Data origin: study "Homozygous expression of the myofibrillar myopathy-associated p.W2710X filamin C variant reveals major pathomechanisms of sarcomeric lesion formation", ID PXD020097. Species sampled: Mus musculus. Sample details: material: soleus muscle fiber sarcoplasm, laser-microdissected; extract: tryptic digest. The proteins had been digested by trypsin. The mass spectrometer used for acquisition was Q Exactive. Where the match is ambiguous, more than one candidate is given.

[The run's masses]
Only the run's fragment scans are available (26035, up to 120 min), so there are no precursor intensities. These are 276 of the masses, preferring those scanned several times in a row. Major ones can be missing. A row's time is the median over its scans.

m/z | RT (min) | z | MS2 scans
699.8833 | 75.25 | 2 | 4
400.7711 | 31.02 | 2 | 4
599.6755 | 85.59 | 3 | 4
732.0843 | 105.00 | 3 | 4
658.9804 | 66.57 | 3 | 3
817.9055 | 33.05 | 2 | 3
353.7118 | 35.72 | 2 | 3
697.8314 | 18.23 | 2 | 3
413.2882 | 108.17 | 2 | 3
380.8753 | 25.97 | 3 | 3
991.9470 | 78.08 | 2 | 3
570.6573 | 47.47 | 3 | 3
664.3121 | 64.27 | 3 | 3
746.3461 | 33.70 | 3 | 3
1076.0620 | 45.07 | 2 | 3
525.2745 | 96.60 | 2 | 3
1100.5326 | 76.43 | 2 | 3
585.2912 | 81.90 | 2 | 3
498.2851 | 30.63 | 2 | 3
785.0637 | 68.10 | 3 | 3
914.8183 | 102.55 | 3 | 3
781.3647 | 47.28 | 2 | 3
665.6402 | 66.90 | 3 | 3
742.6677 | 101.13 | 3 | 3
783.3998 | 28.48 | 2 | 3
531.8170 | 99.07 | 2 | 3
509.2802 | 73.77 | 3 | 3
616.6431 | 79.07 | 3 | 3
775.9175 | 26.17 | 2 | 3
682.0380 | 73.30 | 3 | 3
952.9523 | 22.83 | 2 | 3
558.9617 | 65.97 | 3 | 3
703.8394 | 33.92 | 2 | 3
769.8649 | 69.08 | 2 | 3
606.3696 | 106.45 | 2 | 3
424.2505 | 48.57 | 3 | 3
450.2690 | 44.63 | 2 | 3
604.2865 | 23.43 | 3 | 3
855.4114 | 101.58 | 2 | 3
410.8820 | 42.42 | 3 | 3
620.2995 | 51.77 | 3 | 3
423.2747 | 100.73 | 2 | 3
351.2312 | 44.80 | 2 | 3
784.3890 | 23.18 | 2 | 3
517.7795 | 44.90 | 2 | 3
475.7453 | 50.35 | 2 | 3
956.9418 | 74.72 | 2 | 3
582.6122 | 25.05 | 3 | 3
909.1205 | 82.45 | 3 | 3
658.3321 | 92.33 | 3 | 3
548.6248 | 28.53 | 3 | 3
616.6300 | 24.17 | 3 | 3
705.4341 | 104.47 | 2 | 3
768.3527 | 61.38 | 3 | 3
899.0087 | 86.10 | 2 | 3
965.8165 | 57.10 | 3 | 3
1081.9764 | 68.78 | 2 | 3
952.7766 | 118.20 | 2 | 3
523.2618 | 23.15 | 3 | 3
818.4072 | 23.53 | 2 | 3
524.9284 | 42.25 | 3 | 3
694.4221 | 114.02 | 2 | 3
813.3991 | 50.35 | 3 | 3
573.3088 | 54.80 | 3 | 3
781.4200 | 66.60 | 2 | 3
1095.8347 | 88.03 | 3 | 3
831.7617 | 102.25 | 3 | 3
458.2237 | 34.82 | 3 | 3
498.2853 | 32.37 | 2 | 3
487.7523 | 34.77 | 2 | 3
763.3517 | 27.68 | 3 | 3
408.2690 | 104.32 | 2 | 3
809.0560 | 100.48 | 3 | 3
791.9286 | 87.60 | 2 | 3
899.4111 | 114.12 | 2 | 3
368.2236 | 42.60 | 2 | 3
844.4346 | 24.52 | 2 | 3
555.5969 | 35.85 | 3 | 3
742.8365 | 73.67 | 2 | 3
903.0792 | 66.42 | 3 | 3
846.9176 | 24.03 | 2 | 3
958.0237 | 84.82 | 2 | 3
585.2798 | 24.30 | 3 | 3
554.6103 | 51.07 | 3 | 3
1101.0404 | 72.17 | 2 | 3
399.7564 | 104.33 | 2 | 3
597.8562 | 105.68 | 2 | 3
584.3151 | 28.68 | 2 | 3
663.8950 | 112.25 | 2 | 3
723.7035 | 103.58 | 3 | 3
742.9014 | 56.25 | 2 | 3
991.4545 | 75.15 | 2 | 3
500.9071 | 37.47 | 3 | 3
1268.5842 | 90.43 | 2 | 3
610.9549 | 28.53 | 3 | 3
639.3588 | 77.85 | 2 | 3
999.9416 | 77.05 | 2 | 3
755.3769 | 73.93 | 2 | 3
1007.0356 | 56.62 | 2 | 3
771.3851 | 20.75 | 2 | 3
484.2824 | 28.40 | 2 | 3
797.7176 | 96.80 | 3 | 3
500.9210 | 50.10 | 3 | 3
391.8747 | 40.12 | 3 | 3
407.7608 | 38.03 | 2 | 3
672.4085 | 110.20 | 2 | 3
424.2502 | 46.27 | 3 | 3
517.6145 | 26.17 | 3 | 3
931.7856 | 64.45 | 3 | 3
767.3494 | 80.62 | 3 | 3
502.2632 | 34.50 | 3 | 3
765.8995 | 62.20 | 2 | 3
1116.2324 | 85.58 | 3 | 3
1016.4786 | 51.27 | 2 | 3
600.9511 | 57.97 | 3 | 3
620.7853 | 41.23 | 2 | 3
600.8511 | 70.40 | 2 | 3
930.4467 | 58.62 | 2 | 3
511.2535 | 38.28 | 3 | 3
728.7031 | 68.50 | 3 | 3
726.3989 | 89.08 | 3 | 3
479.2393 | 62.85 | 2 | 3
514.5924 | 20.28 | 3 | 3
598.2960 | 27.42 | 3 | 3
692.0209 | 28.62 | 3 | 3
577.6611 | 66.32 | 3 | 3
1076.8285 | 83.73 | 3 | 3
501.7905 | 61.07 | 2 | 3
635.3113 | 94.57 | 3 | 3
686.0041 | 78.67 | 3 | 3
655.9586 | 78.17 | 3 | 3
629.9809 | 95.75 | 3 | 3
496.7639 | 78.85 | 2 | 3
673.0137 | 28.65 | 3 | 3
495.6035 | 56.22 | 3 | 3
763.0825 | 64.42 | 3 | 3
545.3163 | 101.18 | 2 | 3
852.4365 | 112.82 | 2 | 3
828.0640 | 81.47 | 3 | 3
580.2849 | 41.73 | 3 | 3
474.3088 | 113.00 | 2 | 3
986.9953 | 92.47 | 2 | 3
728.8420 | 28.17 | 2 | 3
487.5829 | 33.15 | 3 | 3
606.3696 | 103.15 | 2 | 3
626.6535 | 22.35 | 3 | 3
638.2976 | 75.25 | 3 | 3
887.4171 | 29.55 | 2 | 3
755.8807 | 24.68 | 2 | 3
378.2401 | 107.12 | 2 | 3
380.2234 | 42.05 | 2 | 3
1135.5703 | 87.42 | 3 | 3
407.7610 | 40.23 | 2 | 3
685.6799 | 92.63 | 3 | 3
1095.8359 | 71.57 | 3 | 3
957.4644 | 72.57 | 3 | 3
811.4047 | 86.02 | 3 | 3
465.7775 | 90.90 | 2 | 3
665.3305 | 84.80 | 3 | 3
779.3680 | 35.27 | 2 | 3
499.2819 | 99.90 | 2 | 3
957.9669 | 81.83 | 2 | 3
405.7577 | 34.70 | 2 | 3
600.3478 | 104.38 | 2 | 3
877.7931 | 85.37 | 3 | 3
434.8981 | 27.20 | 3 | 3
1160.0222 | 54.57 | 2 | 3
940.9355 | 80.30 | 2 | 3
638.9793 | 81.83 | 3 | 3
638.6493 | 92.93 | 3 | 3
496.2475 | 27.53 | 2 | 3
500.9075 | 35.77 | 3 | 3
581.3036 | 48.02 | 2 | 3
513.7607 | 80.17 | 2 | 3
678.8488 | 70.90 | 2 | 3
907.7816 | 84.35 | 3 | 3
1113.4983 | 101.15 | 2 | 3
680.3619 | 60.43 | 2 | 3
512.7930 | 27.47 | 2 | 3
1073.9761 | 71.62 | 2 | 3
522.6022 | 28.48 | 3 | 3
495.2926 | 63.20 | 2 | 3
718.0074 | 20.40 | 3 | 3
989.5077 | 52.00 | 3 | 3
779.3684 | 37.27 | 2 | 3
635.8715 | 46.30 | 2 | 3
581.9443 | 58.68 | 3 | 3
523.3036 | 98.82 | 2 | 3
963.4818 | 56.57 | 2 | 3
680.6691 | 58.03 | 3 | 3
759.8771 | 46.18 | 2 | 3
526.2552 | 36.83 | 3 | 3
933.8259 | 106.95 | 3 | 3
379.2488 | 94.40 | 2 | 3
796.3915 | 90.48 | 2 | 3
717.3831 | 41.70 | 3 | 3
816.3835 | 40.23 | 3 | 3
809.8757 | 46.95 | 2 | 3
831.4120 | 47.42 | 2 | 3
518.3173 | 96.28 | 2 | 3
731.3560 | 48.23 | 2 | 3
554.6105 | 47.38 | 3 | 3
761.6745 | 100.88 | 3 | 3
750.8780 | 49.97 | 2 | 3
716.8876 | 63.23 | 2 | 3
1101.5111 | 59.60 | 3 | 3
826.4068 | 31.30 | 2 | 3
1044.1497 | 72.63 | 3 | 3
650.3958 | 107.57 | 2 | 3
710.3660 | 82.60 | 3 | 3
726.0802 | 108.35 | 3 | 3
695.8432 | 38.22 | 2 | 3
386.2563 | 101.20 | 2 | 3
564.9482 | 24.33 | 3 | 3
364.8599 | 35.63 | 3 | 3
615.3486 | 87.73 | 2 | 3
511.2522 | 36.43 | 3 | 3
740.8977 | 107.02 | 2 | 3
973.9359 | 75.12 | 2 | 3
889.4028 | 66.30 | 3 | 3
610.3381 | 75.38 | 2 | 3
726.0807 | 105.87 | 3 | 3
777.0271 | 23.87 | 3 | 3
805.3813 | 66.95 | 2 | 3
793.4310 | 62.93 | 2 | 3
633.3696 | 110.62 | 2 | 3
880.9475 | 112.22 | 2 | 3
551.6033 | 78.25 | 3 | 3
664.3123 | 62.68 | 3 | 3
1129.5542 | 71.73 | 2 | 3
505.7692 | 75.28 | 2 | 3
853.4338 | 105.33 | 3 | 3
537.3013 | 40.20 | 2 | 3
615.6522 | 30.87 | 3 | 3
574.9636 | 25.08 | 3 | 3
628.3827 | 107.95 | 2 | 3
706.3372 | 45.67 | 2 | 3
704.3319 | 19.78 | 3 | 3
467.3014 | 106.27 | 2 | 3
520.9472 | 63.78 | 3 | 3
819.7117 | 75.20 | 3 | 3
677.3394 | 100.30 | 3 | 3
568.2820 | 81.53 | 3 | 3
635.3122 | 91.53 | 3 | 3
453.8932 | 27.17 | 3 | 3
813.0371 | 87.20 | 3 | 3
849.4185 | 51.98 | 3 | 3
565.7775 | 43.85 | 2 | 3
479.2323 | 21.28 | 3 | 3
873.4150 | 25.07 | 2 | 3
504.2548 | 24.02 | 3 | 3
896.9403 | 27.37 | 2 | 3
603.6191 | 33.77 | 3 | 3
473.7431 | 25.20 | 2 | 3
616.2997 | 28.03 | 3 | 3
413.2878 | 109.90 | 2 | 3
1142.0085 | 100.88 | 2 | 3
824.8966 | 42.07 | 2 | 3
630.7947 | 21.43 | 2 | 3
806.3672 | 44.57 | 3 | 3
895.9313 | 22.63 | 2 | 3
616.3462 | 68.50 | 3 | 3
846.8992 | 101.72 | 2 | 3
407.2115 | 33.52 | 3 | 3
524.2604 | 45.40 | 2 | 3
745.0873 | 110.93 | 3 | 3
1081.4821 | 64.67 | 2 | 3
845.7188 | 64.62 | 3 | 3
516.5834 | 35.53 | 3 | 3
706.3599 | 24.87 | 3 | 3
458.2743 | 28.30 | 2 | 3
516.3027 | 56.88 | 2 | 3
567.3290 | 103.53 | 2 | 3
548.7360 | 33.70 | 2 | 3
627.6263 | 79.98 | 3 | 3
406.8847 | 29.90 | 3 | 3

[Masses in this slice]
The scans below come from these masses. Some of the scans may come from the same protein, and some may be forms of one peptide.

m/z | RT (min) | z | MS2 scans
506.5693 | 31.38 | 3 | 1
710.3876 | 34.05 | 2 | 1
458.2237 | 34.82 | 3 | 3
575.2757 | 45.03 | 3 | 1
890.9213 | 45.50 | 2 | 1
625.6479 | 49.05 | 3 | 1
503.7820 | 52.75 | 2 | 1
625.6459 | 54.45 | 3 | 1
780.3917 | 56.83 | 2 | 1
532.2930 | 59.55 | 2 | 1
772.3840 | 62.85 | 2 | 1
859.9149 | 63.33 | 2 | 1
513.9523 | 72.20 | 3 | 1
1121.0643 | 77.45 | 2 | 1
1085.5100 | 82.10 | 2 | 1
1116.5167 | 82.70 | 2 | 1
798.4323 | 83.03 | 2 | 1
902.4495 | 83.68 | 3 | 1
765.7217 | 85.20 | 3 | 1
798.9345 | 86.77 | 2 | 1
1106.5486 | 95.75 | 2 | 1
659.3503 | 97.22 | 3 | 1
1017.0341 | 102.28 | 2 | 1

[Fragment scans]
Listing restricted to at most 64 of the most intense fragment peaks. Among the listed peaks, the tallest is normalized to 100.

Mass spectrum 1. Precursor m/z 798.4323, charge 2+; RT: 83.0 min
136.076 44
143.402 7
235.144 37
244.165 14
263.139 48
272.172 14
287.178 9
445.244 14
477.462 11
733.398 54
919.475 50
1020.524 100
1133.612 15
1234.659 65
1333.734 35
Peak assignments:
- y9, 1020.52
- y11, 1234.66
- y7, 733.40
- y8, 919.48
- b2, 263.14
- imm. Y, 136.08
- a2, 235.14
- y12, 1333.73
- y10, 1133.61
- y2, 272.17
- b4-H2O, 445.24
Top candidate: YVVTITWGGYAIPR
Conf.: 99%
Runners-up: none

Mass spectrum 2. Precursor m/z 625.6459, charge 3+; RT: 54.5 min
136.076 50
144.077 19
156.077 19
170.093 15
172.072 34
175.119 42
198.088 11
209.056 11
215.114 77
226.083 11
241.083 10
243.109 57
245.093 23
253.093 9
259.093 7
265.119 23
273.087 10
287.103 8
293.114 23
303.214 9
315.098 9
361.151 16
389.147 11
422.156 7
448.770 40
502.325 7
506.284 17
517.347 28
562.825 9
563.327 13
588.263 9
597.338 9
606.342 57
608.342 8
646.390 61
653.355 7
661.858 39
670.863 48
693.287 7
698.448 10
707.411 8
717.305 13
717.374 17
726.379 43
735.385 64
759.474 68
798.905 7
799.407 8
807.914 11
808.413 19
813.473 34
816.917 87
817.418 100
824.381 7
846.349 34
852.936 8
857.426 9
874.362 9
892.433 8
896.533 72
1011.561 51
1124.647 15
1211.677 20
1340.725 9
Peak assignments:
- y13^2+i, 817.42
- y13^2, 816.92
- a2, 215.11
- y7, 896.53
- y6, 759.47
- y12^2, 735.39
- y5, 646.39
- b2, 243.11
- y10^2, 606.34
- y8, 1011.56
- imm. Y, 136.08
- y11^2, 670.86
- y12-H2O^2, 726.38
- y1, 175.12
- y7^2, 448.77
- y11-H2O^2, 661.86
- b1, 172.07
- y4, 517.35
- int YE-CO, 265.12
- int YE, 293.11
- y10, 1211.68
- a1, 144.08
- y13-H2O^2+i, 808.41
- y8^2, 506.28
- y9, 1124.65
- b3-NH3, 389.15
- b2-NH3, 226.08
- y13-H2O^2, 807.91
- int EE-H2O, 241.08
- y11, 1340.73
- y10-H2O^2, 597.34
- int DH, 253.09
- y2, 303.21
- y9^2, 562.83
- int EE, 259.09
- int YEE, 422.16
Top candidate: [Carbamidomethyl]-NAYEESLDHLETLKR
Conf.: 80%
Runners-up: something else - 20%

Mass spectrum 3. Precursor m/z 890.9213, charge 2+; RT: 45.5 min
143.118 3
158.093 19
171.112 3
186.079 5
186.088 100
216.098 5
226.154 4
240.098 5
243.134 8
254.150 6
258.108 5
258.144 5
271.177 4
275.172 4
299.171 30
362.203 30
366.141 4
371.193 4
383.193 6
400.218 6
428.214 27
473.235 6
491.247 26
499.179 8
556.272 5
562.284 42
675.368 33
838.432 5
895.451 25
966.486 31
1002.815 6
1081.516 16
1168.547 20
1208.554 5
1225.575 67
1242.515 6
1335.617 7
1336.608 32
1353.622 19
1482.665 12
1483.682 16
Peak assignments:
- b2, 186.09
- y12, 1225.58
- y5, 562.28
- y6, 675.37
- y13-NH3, 1336.61
- y9, 966.49
- b3, 299.17
- y3, 362.20
- b4, 428.21
- y4, 491.25
- y8, 895.45
- y11, 1168.55
- y13, 1353.62
- a2, 158.09
- y10, 1081.52
- y14, 1482.67
- int LE, 243.13
- y13-H2O, 1335.62
- y4-H2O, 473.24
- a4, 400.22
- int EQ-H2O, 240.10
- int EQ, 258.11
- b5, 556.27
- int SQ, 216.10
- y7, 838.43
- y2-NH3, 258.14
- int LEQ, 371.19
- y2, 275.17
- a3, 271.18
- int GL-CO, 143.12
- int GL, 171.11
Top candidate: [Carbamidomethyl]-AGLEQGSDAGYLAESQK
Conf.: 70%
Runners-up: something else - 30%

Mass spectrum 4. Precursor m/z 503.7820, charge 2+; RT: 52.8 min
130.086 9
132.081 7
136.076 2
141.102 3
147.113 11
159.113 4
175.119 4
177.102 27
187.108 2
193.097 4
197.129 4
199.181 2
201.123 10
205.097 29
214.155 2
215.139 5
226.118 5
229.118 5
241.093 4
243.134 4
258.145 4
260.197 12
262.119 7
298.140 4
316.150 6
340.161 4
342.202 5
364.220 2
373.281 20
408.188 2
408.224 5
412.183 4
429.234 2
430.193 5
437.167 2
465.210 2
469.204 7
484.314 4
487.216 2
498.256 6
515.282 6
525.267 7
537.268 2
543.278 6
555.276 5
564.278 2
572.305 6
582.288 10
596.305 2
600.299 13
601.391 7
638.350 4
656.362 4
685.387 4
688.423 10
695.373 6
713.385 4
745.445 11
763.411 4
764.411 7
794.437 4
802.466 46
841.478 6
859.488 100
Peak assignments:
- y9, 859.49
- y8, 802.47
- b2, 205.10
- a2, 177.10
- y3, 373.28
- y2, 260.20
- y1, 147.11
- y7, 745.45
- int VE-CO, 201.12
- y6, 688.42
- y1-NH3, 130.09
- y5, 601.39
- b3, 262.12
- y9-H2O, 841.48
- int SVE, 316.15
- int VE, 229.12
- int EL-CO, 215.14
- int VEL, 342.20
- int SV-CO, 159.11
- int EL, 243.13
- y4-H2O, 484.31
- int SVE-H2O, 298.14
- int SV, 187.11
- int SVEL, 429.23
- y7-H2O^2, 364.22
Top candidate: FGGGSVELLK
Conf.: 99%
Runners-up: none

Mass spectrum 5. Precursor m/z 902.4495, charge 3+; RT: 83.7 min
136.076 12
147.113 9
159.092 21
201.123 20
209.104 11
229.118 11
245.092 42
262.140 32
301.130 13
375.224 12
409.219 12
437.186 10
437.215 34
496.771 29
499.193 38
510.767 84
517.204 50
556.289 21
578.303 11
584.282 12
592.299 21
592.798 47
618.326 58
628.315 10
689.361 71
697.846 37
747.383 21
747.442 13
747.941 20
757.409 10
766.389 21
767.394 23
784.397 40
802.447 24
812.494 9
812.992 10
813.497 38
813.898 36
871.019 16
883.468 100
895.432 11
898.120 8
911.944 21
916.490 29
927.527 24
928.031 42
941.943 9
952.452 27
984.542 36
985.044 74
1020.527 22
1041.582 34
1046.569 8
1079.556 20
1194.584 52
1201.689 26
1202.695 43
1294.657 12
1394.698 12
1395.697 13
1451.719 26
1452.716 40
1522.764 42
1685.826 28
Peak assignments:
- b8, 883.47
- b9^2, 510.77
- y6, 689.36
- y5, 618.33
- y10, 1194.58
- y14, 1522.76
- b7, 784.40
- y13+i, 1452.72
- y12^2, 697.85
- b15^2, 813.90
- b4, 437.22
- y2, 262.14
- y8, 916.49
- y15, 1685.83
- b17^2, 952.45
- y13, 1451.72
- y7, 802.45
- b9, 1020.53
- imm. W, 159.09
- a5, 556.29
- b10^2, 592.30
- b7-H2O, 766.39
- y16^2, 911.94
- b14-H2O^2, 747.38
- a2, 201.12
- y9, 1079.56
- y12+i, 1395.70
- int HY, 301.13
- y3, 375.22
- a4, 409.22
- b5, 584.28
- imm. Y, 136.08
- y12, 1394.70
- b2, 229.12
- int AH, 209.10
- b16^2, 895.43
- y1, 147.11
Top candidate: VEAHFSLVHYAGTVDYNIAGWLDK
Conf.: 99%
Runners-up: none

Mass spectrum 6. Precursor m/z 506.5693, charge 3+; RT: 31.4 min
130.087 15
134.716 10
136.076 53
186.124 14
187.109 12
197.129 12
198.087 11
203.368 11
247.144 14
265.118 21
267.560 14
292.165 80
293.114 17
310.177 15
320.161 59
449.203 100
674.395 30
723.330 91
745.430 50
Peak assignments:
- y7^2, 449.20
- imm. Y, 136.08
- b2-H2O, 197.13
Top candidate: TLGDAYEFTVDMR
Conf.: 60%
Runners-up: something else - 40%

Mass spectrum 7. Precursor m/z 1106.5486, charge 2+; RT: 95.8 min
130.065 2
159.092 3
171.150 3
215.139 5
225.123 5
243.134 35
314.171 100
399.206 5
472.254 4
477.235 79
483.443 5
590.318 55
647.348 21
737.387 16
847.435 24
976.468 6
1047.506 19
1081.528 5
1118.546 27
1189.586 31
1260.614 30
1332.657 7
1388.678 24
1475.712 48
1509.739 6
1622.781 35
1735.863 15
Peak assignments:
- b3, 314.17
- b4, 477.24
- b5, 590.32
- y18, 1475.71
- y19, 1622.78
- b2, 243.13
- y14, 1189.59
- y15, 1260.61
- y13, 1118.55
- y10, 847.44
- y17, 1388.68
- y8, 647.35
- y12, 1047.51
- b6, 737.39
- y20, 1735.86
- y11, 976.47
- b2-H2O, 225.12
- a2, 215.14
Top candidate: [Formyl]-TLAYLFSGAAAAAEAESGGGGGKK
Conf.: 90%
Runners-up: none

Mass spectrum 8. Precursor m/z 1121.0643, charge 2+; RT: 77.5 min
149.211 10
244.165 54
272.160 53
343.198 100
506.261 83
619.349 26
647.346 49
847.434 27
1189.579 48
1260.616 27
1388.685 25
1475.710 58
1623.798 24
Peak assignments:
- b3, 343.20
- b4, 506.26
- y18, 1475.71
- a2, 244.17
- b2, 272.16
- y8, 647.35
- y14, 1189.58
- y10, 847.43
- y15, 1260.62
- b5, 619.35
- y17, 1388.69
Top candidate: [Carbamidomethyl]-TLAYLFSGAAAAAEAESGGGGGKK
Conf.: 40%
Runners-up: something else - 60%

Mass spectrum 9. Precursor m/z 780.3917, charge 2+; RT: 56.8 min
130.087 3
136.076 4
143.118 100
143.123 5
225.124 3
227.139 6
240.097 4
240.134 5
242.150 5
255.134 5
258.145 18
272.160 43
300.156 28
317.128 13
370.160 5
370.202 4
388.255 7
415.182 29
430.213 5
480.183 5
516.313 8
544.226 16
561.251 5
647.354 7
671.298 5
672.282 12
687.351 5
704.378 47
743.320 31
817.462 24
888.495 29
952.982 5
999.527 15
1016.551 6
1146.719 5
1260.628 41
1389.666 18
Peak assignments:
- a1, 143.12
- y6, 704.38
- a2, 272.16
- y11, 1260.63
- b6, 743.32
- b3, 415.18
- y8, 888.50
- b2, 300.16
- y7, 817.46
- y2-NH3, 258.15
- y12, 1389.67
- b4, 544.23
- y9-NH3, 999.53
- int GMQ, 317.13
- b5, 672.28
- y4, 516.31
- y5, 647.35
- y3, 388.26
- y9, 1016.55
- int LGMQ, 430.21
- int QL, 242.15
- y6-NH3, 687.35
- y1-NH3, 130.09
Top candidate: [Carbamidomethyl]-IEDEQALGMQLQK
Conf.: 90%
Runners-up: none

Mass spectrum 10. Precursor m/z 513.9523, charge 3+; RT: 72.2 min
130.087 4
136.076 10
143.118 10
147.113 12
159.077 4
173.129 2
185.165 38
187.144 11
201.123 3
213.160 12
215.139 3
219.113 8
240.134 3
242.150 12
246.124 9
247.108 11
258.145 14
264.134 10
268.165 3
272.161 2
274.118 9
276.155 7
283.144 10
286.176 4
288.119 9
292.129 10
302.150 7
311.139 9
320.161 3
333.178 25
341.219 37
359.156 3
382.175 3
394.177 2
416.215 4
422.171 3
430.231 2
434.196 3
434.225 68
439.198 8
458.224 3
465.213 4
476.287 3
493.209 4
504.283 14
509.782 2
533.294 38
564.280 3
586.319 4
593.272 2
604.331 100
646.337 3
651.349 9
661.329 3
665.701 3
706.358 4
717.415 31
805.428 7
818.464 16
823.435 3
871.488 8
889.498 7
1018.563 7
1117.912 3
Peak assignments:
- y6, 604.33
- y4, 434.23
- y5, 533.29
- a2, 185.17
- b3, 341.22
- y7, 717.42
- y3, 333.18
- y8, 818.46
- y2-H2O, 258.15
- b4, 504.28
- y1, 147.11
- b2, 213.16
- int IQ, 242.15
- int TI-CO, 187.14
- imm. Y, 136.08
- int YF-CO, 283.14
- int QY, 292.13
- int QY-CO, 264.13
- int TGE, 288.12
- int YF, 311.14
- b5, 651.35
- y9-H2O, 871.49
- int FA, 219.11
- int QYF, 439.20
- int FAT-H2O, 302.15
- y10-H2O, 1018.56
- y9, 889.50
- y2, 276.16
- b7-H2O, 805.43
- y6-H2O, 586.32
- int ATI, 286.18
- int TG, 159.08
- y1-NH3, 130.09
- y4-H2O, 416.22
- a4, 476.29
- b7, 823.44
- int VT, 201.12
- int FAT, 320.16
- int TI, 215.14
- int ATI-H2O, 268.17
- int YFA, 382.18
- int AVT, 272.16
- int VT-CO, 173.13
- y10-H2O^2, 509.78
Top candidate: VIQYFATIAVTGEK
Conf.: 99%
Runners-up: none

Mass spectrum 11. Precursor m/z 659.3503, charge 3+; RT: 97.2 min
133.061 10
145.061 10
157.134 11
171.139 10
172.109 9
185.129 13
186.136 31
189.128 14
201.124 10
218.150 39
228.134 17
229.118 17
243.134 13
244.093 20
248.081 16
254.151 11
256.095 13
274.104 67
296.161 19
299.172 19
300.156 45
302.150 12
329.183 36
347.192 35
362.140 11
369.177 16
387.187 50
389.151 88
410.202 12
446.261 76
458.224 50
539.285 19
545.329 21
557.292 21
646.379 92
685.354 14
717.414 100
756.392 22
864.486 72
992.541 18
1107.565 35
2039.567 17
Peak assignments:
- y7, 717.41
- y6, 646.38
- y4, 446.26
- y8, 864.49
- b3, 274.10
- b5, 458.22
- b4, 387.19
- int GEL, 300.16
- y2, 218.15
- y3-H2O, 329.18
- y3, 347.19
- y10, 1107.57
- b8, 756.39
- y5, 545.33
- b6, 557.29
- int DQ, 244.09
- b6-H2O, 539.29
- int AVQ, 299.17
- y9, 992.54
- int LD, 229.12
- int VQ, 228.13
- b4-H2O, 369.18
- b7, 685.35
- int LA, 185.13
- b3-H2O, 256.10
- int EL, 243.13
- int LA-CO, 157.13
- b2, 145.06
- y2-NH3, 201.12
Top candidate: SGELAVQALDQFATVVEAK
Conf.: 99%
Runners-up: none

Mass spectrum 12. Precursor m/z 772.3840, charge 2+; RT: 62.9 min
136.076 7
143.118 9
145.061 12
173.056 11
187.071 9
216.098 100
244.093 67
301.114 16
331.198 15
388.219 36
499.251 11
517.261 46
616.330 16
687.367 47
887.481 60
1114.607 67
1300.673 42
Peak assignments:
- a2, 216.10
- y12, 1114.61
- b2, 244.09
- y9, 887.48
- y7, 687.37
- y5, 517.26
- y14, 1300.67
- y4, 388.22
- b3, 301.11
- y6, 616.33
- y3, 331.20
- a1, 145.06
- y5-H2O, 499.25
- b1, 173.06
- int GE, 187.07
Top candidate: [Carbamidomethyl]-DAGEGGLSLAVEGPSK
Conf.: 80%
Runners-up: D[Carbamidomethyl]AGEGGLSLAVEGPSK - 5%; something else - 15%
Same sequence; the site is what is uncertain.

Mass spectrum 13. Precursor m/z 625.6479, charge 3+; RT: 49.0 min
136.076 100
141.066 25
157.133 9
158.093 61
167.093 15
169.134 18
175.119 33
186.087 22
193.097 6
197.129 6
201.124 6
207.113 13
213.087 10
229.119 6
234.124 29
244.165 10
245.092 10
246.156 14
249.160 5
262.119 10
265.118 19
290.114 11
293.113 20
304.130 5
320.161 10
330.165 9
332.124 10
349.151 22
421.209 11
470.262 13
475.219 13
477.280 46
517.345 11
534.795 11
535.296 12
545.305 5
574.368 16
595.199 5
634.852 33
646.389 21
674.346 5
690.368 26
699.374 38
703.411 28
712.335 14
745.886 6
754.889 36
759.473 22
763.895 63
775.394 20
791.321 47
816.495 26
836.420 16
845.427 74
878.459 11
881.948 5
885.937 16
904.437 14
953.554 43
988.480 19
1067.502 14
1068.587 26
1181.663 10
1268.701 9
Peak assignments:
- imm. Y, 136.08
- y13^2, 845.43
- y12^2, 763.90
- a2, 158.09
- y7^2, 477.28
- y7, 953.55
- y11^2, 699.37
- y12-H2O^2, 754.89
- y10^2, 634.85
- y1, 175.12
- y8, 1068.59
- y11-H2O^2, 690.37
- y6, 759.47
- b2, 186.09
- b3, 349.15
- y5, 646.39
- int YE, 293.11
- int YE-CO, 265.12
- y13-H2O^2, 836.42
- y8^2+i, 535.30
- y4, 517.35
- y8^2, 534.80
- y9, 1181.66
- b3-NH3, 332.12
- int ESL, 330.17
- y10, 1268.70
- int LD, 229.12
- int SL, 201.12
Top candidate: NAYEESLDH[Carbamidomethyl]LETLKR
Conf.: 45%
Runners-up: NAYEESLDHLETLK[Carbamidomethyl]R - 20%; NAYEESLDHLE[Carbamidomethyl]TLKR - 10%; something else - 25%
Same sequence; the site is what is uncertain.

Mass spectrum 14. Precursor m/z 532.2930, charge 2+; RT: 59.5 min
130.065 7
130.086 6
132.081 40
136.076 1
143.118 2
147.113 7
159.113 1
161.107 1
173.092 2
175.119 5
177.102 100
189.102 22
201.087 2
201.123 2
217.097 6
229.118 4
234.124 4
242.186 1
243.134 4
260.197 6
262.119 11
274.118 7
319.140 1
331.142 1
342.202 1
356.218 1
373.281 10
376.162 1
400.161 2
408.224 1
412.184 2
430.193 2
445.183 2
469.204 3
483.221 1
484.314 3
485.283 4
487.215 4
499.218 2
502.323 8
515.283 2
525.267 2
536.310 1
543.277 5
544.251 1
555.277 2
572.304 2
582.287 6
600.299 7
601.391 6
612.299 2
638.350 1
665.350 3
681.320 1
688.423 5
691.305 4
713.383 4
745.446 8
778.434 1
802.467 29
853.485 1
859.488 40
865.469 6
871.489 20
Against scan 4, this peptide measures about 57.02 Da heavier. The peaks in common include scan 4's y1, y2, y3, y5, y6, y7, y8 and y9. Shifted by that mass: scan 4's b2 to 262.12, b3 to 319.14.
Peak assignments:
- a1, 177.10
- y9, 859.49
- y8, 802.47
- b2, 262.12
- y3, 373.28
- y7, 745.45
- y4, 502.32
- y1, 147.11
- y1-NH3, 130.09
- y2, 260.20
- y5, 601.39
- y6, 688.42
- a2, 234.12
- int EL, 243.13
- int VE, 229.12
- b7, 691.31
- y4-H2O, 484.31
- int VE-CO, 201.12
- b5-H2O, 445.18
- b3, 319.14
- int ELL, 356.22
- b4, 376.16
- int VEL, 342.20
- b6-H2O, 544.25
- y2-H2O, 242.19
Top candidate: [Carbamidomethyl]-FGGGSVELLK
Conf.: 90%
Runners-up: none

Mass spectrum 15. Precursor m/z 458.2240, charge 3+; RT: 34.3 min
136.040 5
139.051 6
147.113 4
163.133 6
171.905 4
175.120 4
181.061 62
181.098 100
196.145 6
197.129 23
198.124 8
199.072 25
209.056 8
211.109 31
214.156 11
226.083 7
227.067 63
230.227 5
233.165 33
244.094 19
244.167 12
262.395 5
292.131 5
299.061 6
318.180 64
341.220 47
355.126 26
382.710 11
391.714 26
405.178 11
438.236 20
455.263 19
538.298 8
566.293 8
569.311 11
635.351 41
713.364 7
Peak assignments: nothing assigned
Top candidate: unknown

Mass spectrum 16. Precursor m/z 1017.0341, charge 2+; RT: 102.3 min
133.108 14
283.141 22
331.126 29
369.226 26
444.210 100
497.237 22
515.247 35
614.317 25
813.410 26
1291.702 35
Peak assignments:
- b4, 444.21
- b5, 515.25
- y12, 1291.70
- b3, 331.13
- b8, 813.41
- b6, 614.32
- b5-H2O, 497.24
Top candidate: [Carbamidomethyl]-SGELAVQALDQFATVVEAK
Conf.: 40%
Runners-up: something else - 60%

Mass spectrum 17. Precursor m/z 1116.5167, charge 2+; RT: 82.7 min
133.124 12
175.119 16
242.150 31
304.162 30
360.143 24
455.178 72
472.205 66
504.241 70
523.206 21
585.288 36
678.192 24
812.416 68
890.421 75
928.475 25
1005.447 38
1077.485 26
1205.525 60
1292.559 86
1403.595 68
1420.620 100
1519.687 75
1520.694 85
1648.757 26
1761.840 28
Peak assignments:
- y13, 1420.62
- y12, 1292.56
- y14+i, 1520.69
- y14, 1519.69
- y8, 890.42
- b4-NH3, 455.18
- y4, 504.24
- b7, 812.42
- y13-NH3, 1403.60
- b4, 472.21
- y11, 1205.53
- y9, 1005.45
- b5, 585.29
- int LQ, 242.15
- y2, 304.16
- y1, 175.12
Top candidate: N[Deamidated]DLQLQVQSEADSLADAEER
Conf.: 90%
Runners-up: NDLQ[Deamidated]LQVQSEADSLADAEER - 5%
Same sequence; the site is what is uncertain.

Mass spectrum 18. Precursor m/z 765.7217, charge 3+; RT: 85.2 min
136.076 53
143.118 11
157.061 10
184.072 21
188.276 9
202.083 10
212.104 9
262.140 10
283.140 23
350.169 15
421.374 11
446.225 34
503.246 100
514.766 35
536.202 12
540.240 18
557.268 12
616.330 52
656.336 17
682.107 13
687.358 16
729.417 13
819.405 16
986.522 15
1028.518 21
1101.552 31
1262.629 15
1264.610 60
Peak assignments:
- y5, 503.25
- y11, 1264.61
- imm. Y, 136.08
- y6, 616.33
- y4, 446.23
- y10, 1101.55
- b3-H2O, 283.14
- b2-H2O, 184.07
- b8, 656.34
- b9, 819.41
- y9, 986.52
- y7, 729.42
- b7, 557.27
- int YDQE, 536.20
- b2, 202.08
- y2, 262.14
Top candidate: [Carbamidomethyl]-GSVAGGAVYLVYDQELLGPSDK
Conf.: 70%
Runners-up: something else - 30%

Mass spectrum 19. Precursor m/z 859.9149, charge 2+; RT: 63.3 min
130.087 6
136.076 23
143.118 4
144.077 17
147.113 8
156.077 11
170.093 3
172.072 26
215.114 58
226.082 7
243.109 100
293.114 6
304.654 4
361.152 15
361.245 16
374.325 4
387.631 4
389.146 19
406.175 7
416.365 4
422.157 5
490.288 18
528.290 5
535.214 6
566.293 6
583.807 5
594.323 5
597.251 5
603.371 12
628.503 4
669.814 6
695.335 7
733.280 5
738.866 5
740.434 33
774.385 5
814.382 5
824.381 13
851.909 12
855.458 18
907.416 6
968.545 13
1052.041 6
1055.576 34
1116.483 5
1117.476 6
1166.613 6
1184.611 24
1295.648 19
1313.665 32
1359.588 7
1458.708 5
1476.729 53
Peak assignments:
- b2, 243.11
- a2, 215.11
- y12, 1476.73
- y9, 1055.58
- y6, 740.43
- y11, 1313.67
- b1, 172.07
- y10, 1184.61
- imm. Y, 136.08
- y11-H2O, 1295.65
- b3-NH3, 389.15
- y7, 855.46
- y4, 490.29
- a1, 144.08
- y3, 361.25
- y8, 968.55
- y5, 603.37
- y1, 147.11
- b2-NH3, 226.08
- b3, 406.18
- y1-NH3, 130.09
- b4, 535.21
- int YE, 293.11
- y10-H2O, 1166.61
- y13^2, 774.39
- y12-H2O, 1458.71
- y10-H2O^2, 583.81
- y12^2, 738.87
- int YEE, 422.16
- y9^2, 528.29
- b6-H2O, 733.28
Top candidate: [Carbamidomethyl]-NAYEESLDHLETLK
Conf.: 80%
Runners-up: something else - 20%

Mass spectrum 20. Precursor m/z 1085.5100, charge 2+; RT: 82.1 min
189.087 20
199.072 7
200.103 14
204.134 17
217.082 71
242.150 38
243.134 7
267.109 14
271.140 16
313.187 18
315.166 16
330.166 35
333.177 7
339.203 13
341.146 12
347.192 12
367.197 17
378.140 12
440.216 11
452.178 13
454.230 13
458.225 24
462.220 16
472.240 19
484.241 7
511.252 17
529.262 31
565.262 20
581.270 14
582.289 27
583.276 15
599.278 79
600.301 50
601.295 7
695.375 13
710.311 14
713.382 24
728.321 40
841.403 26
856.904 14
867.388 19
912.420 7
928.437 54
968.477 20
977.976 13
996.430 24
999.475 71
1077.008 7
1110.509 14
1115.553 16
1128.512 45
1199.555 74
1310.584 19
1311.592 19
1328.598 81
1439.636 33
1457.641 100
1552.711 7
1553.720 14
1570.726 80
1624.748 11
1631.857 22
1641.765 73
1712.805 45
Peak assignments:
- y13, 1457.64
- y12, 1328.60
- y14, 1570.73
- y5, 599.28
- y11, 1199.56
- y15, 1641.77
- y9, 999.48
- b2, 217.08
- y8, 928.44
- b6, 600.30
- y16, 1712.81
- y10, 1128.51
- y6, 728.32
- int LQ, 242.15
- b3, 330.17
- y13-H2O, 1439.64
- b5, 529.26
- b6-H2O, 582.29
- y7, 841.40
- b7, 713.38
- b4, 458.23
- y18-H2O^2, 968.48
- a2, 189.09
- y12-H2O+i, 1311.59
- y12-H2O, 1310.58
- int LQA, 313.19
- y2, 204.13
- b5-H2O, 511.25
- y3-H2O, 315.17
- int QAA, 271.14
- y4, 462.22
- b6-NH3, 583.28
- int EH, 267.11
- y6-H2O, 710.31
- y16^2, 856.90
- int QA, 200.10
- b15-H2O, 1553.72
- y5-H2O, 581.27
- y10-H2O, 1110.51
- b7-H2O, 695.38
- b4-H2O, 440.22
- y15-NH3, 1624.75
- int EL, 243.13
- parent-NH3^2, 1077.01
- b2-H2O, 199.07
- y17-NH3^2, 912.42
- y3, 333.18
- y14-H2O, 1552.71
Top candidate: SELQAALEEAEASLEHEEGK
Conf.: 99%
Runners-up: none

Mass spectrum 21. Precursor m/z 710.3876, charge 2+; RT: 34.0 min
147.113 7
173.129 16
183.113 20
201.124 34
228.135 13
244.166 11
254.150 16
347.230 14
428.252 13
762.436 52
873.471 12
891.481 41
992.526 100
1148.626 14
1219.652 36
Peak assignments:
- y10, 992.53
- y8, 762.44
- y9, 891.48
- y12, 1219.65
- b2, 201.12
- b2-H2O, 183.11
- b3-H2O, 254.15
- a2, 173.13
- y11, 1148.63
- y3, 347.23
- b4, 428.25
- int AK[Formyl], 228.14
- y9-H2O, 873.47
- a3, 244.17
- y1, 147.11
Top candidate: VTAK[Formyl]TEGGTTVTVK
Conf.: 90%
Runners-up: none

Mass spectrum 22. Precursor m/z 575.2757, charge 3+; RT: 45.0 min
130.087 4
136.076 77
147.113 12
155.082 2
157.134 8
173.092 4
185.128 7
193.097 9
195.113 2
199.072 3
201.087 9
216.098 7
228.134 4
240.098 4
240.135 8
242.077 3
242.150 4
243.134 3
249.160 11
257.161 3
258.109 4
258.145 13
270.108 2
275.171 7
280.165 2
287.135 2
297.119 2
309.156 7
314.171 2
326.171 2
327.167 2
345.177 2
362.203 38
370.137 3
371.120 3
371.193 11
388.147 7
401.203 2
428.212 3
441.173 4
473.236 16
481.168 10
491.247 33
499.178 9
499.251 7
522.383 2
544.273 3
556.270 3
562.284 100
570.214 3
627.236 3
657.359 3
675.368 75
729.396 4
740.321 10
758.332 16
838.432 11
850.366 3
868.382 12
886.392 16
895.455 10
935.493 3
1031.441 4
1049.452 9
Peak assignments:
- y5, 562.28
- imm. Y, 136.08
- y6, 675.37
- y3, 362.20
- y4, 491.25
- y4-H2O, 473.24
- b10, 886.39
- b8, 758.33
- y2-NH3, 258.15
- b10-H2O, 868.38
- y1, 147.11
- y7, 838.43
- b4, 371.19
- b8-H2O, 740.32
- y8, 895.46
- int AE, 201.09
- b11, 1049.45
- int LA-CO, 157.13
- int LA, 185.13
- y2, 275.17
- int SQ, 216.10
- b5, 499.25
- int QGSD, 388.15
- b3, 242.15
- b11-H2O, 1031.44
- int EQ-H2O, 240.10
- int EQ, 258.11
- y3-NH3^2, 173.09
- y1-NH3, 130.09
- int LE, 243.13
- y5-H2O, 544.27
- y6-H2O, 657.36
- y2-H2O, 257.16
- b6, 556.27
- int GLEQ, 428.21
- int LAES, 401.20
- y3-NH3, 345.18
- int LAE, 314.17
Top candidate: AGLEQGSDAGYLAESQK
Conf.: 99%
Runners-up: none

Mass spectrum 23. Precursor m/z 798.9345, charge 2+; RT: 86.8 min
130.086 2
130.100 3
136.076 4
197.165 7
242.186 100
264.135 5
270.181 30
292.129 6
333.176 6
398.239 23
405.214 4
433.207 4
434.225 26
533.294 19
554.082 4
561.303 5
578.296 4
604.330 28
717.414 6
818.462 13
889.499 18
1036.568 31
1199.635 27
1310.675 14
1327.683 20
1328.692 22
Against scan 10, this peptide measures about 57.02 Da heavier. The peaks in common include that scan's y3, y4, y5, y6, y7, y8 and y9. Moved by the same mass: that scan's b2 to 270.18, b3 to 398.24, b4 to 561.30.
Peak assignments:
- a2, 242.19
- y10, 1036.57
- b2, 270.18
- y6, 604.33
- y11, 1199.64
- y4, 434.23
- b3, 398.24
- y12+i, 1328.69
- y12, 1327.68
- y5, 533.29
- y9, 889.50
- y8, 818.46
- y7, 717.41
- int QY, 292.13
- y3, 333.18
- b4, 561.30
- int QY-CO, 264.14
- int IQY, 405.21
- imm. Y, 136.08
- y1-NH3, 130.09
Top candidate: [Carbamidomethyl]-VIQYFATIAVTGEK
Conf.: 60%
Runners-up: something else - 40%

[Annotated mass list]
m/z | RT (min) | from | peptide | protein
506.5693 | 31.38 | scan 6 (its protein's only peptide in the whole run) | TLGDAYEFTVDMR (uncertain) | Hspb7, if the peptide is right (rests on one peptide)
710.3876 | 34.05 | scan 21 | VTAK[Formyl]TEGGTTVTVK | Myh1
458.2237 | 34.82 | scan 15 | unlabelled | -
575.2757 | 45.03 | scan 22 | AGLEQGSDAGYLAESQK | Hadha
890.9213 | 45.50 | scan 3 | [Carbamidomethyl]-AGLEQGSDAGYLAESQK (uncertain) | Hadha, if the peptide is right
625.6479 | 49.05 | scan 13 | NAYEESLDH[Carbamidomethyl]LETLKR (only a guess) | Myh1, if the peptide is right
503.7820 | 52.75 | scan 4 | FGGGSVELLK | Hadha
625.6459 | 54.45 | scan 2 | [Carbamidomethyl]-NAYEESLDHLETLKR (uncertain) | Myh1, if the peptide is right
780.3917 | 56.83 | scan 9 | [Carbamidomethyl]-IEDEQALGMQLQK | Myh1 (or a close relative)
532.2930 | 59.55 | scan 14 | [Carbamidomethyl]-FGGGSVELLK | Hadha
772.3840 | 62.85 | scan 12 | [Carbamidomethyl]-DAGEGGLSLAVEGPSK (site uncertain) | Flnc
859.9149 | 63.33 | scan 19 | [Carbamidomethyl]-NAYEESLDHLETLK (uncertain) | Myh1, if the peptide is right
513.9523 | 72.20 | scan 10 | VIQYFATIAVTGEK | Myh1
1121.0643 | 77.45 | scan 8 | [Carbamidomethyl]-TLAYLFSGAAAAAEAESGGGGGKK (only a guess) | Myh1, if the peptide is right
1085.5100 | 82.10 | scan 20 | SELQAALEEAEASLEHEEGK | Myh1
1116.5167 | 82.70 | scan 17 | N[Deamidated]DLQLQVQSEADSLADAEER (site uncertain) | Myh1 (or a close relative)
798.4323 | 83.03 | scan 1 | YVVTITWGGYAIPR | Flnc
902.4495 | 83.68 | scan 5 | VEAHFSLVHYAGTVDYNIAGWLDK | Myh1
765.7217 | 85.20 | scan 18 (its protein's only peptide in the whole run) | [Carbamidomethyl]-GSVAGGAVYLVYDQELLGPSDK (uncertain) | Micos13, if the peptide is right (rests on one peptide)
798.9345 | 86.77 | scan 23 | [Carbamidomethyl]-VIQYFATIAVTGEK (uncertain) | Myh1, if the peptide is right
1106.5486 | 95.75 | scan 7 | [Formyl]-TLAYLFSGAAAAAEAESGGGGGKK | Myh1
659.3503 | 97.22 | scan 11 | SGELAVQALDQFATVVEAK | Acadvl
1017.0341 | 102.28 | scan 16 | [Carbamidomethyl]-SGELAVQALDQFATVVEAK (only a guess) | Acadvl, if the peptide is right

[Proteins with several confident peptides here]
- Scans 1 and 12: 2 peptides of Filamin-C (Flnc, Q8VHX6). These scans cover residues 546-559 and 1887-1902 of its 2726 residues.
- Scans 4, 14 and 22: 2 peptides of Trifunctional enzyme subunit alpha, mitochondrial (Hadha, Q8BMS1). These scans cover residues 310-326 and 611-620 of its 763 residues. Scan 3 may belong here too.
- Scans 5, 7, 9, 10, 17, 20 and 21: 7 peptides of Myosin-1 (Myh1, Q5SX40). These scans cover residues 60-73, 192-205, 576-599, 619-642, 892-911, 1101-1113 and 1545-1564 of its 1942 residues. 2 of the peptides could also come from a close relative. Scans 2, 8, 13, 19 and 23 may belong here too.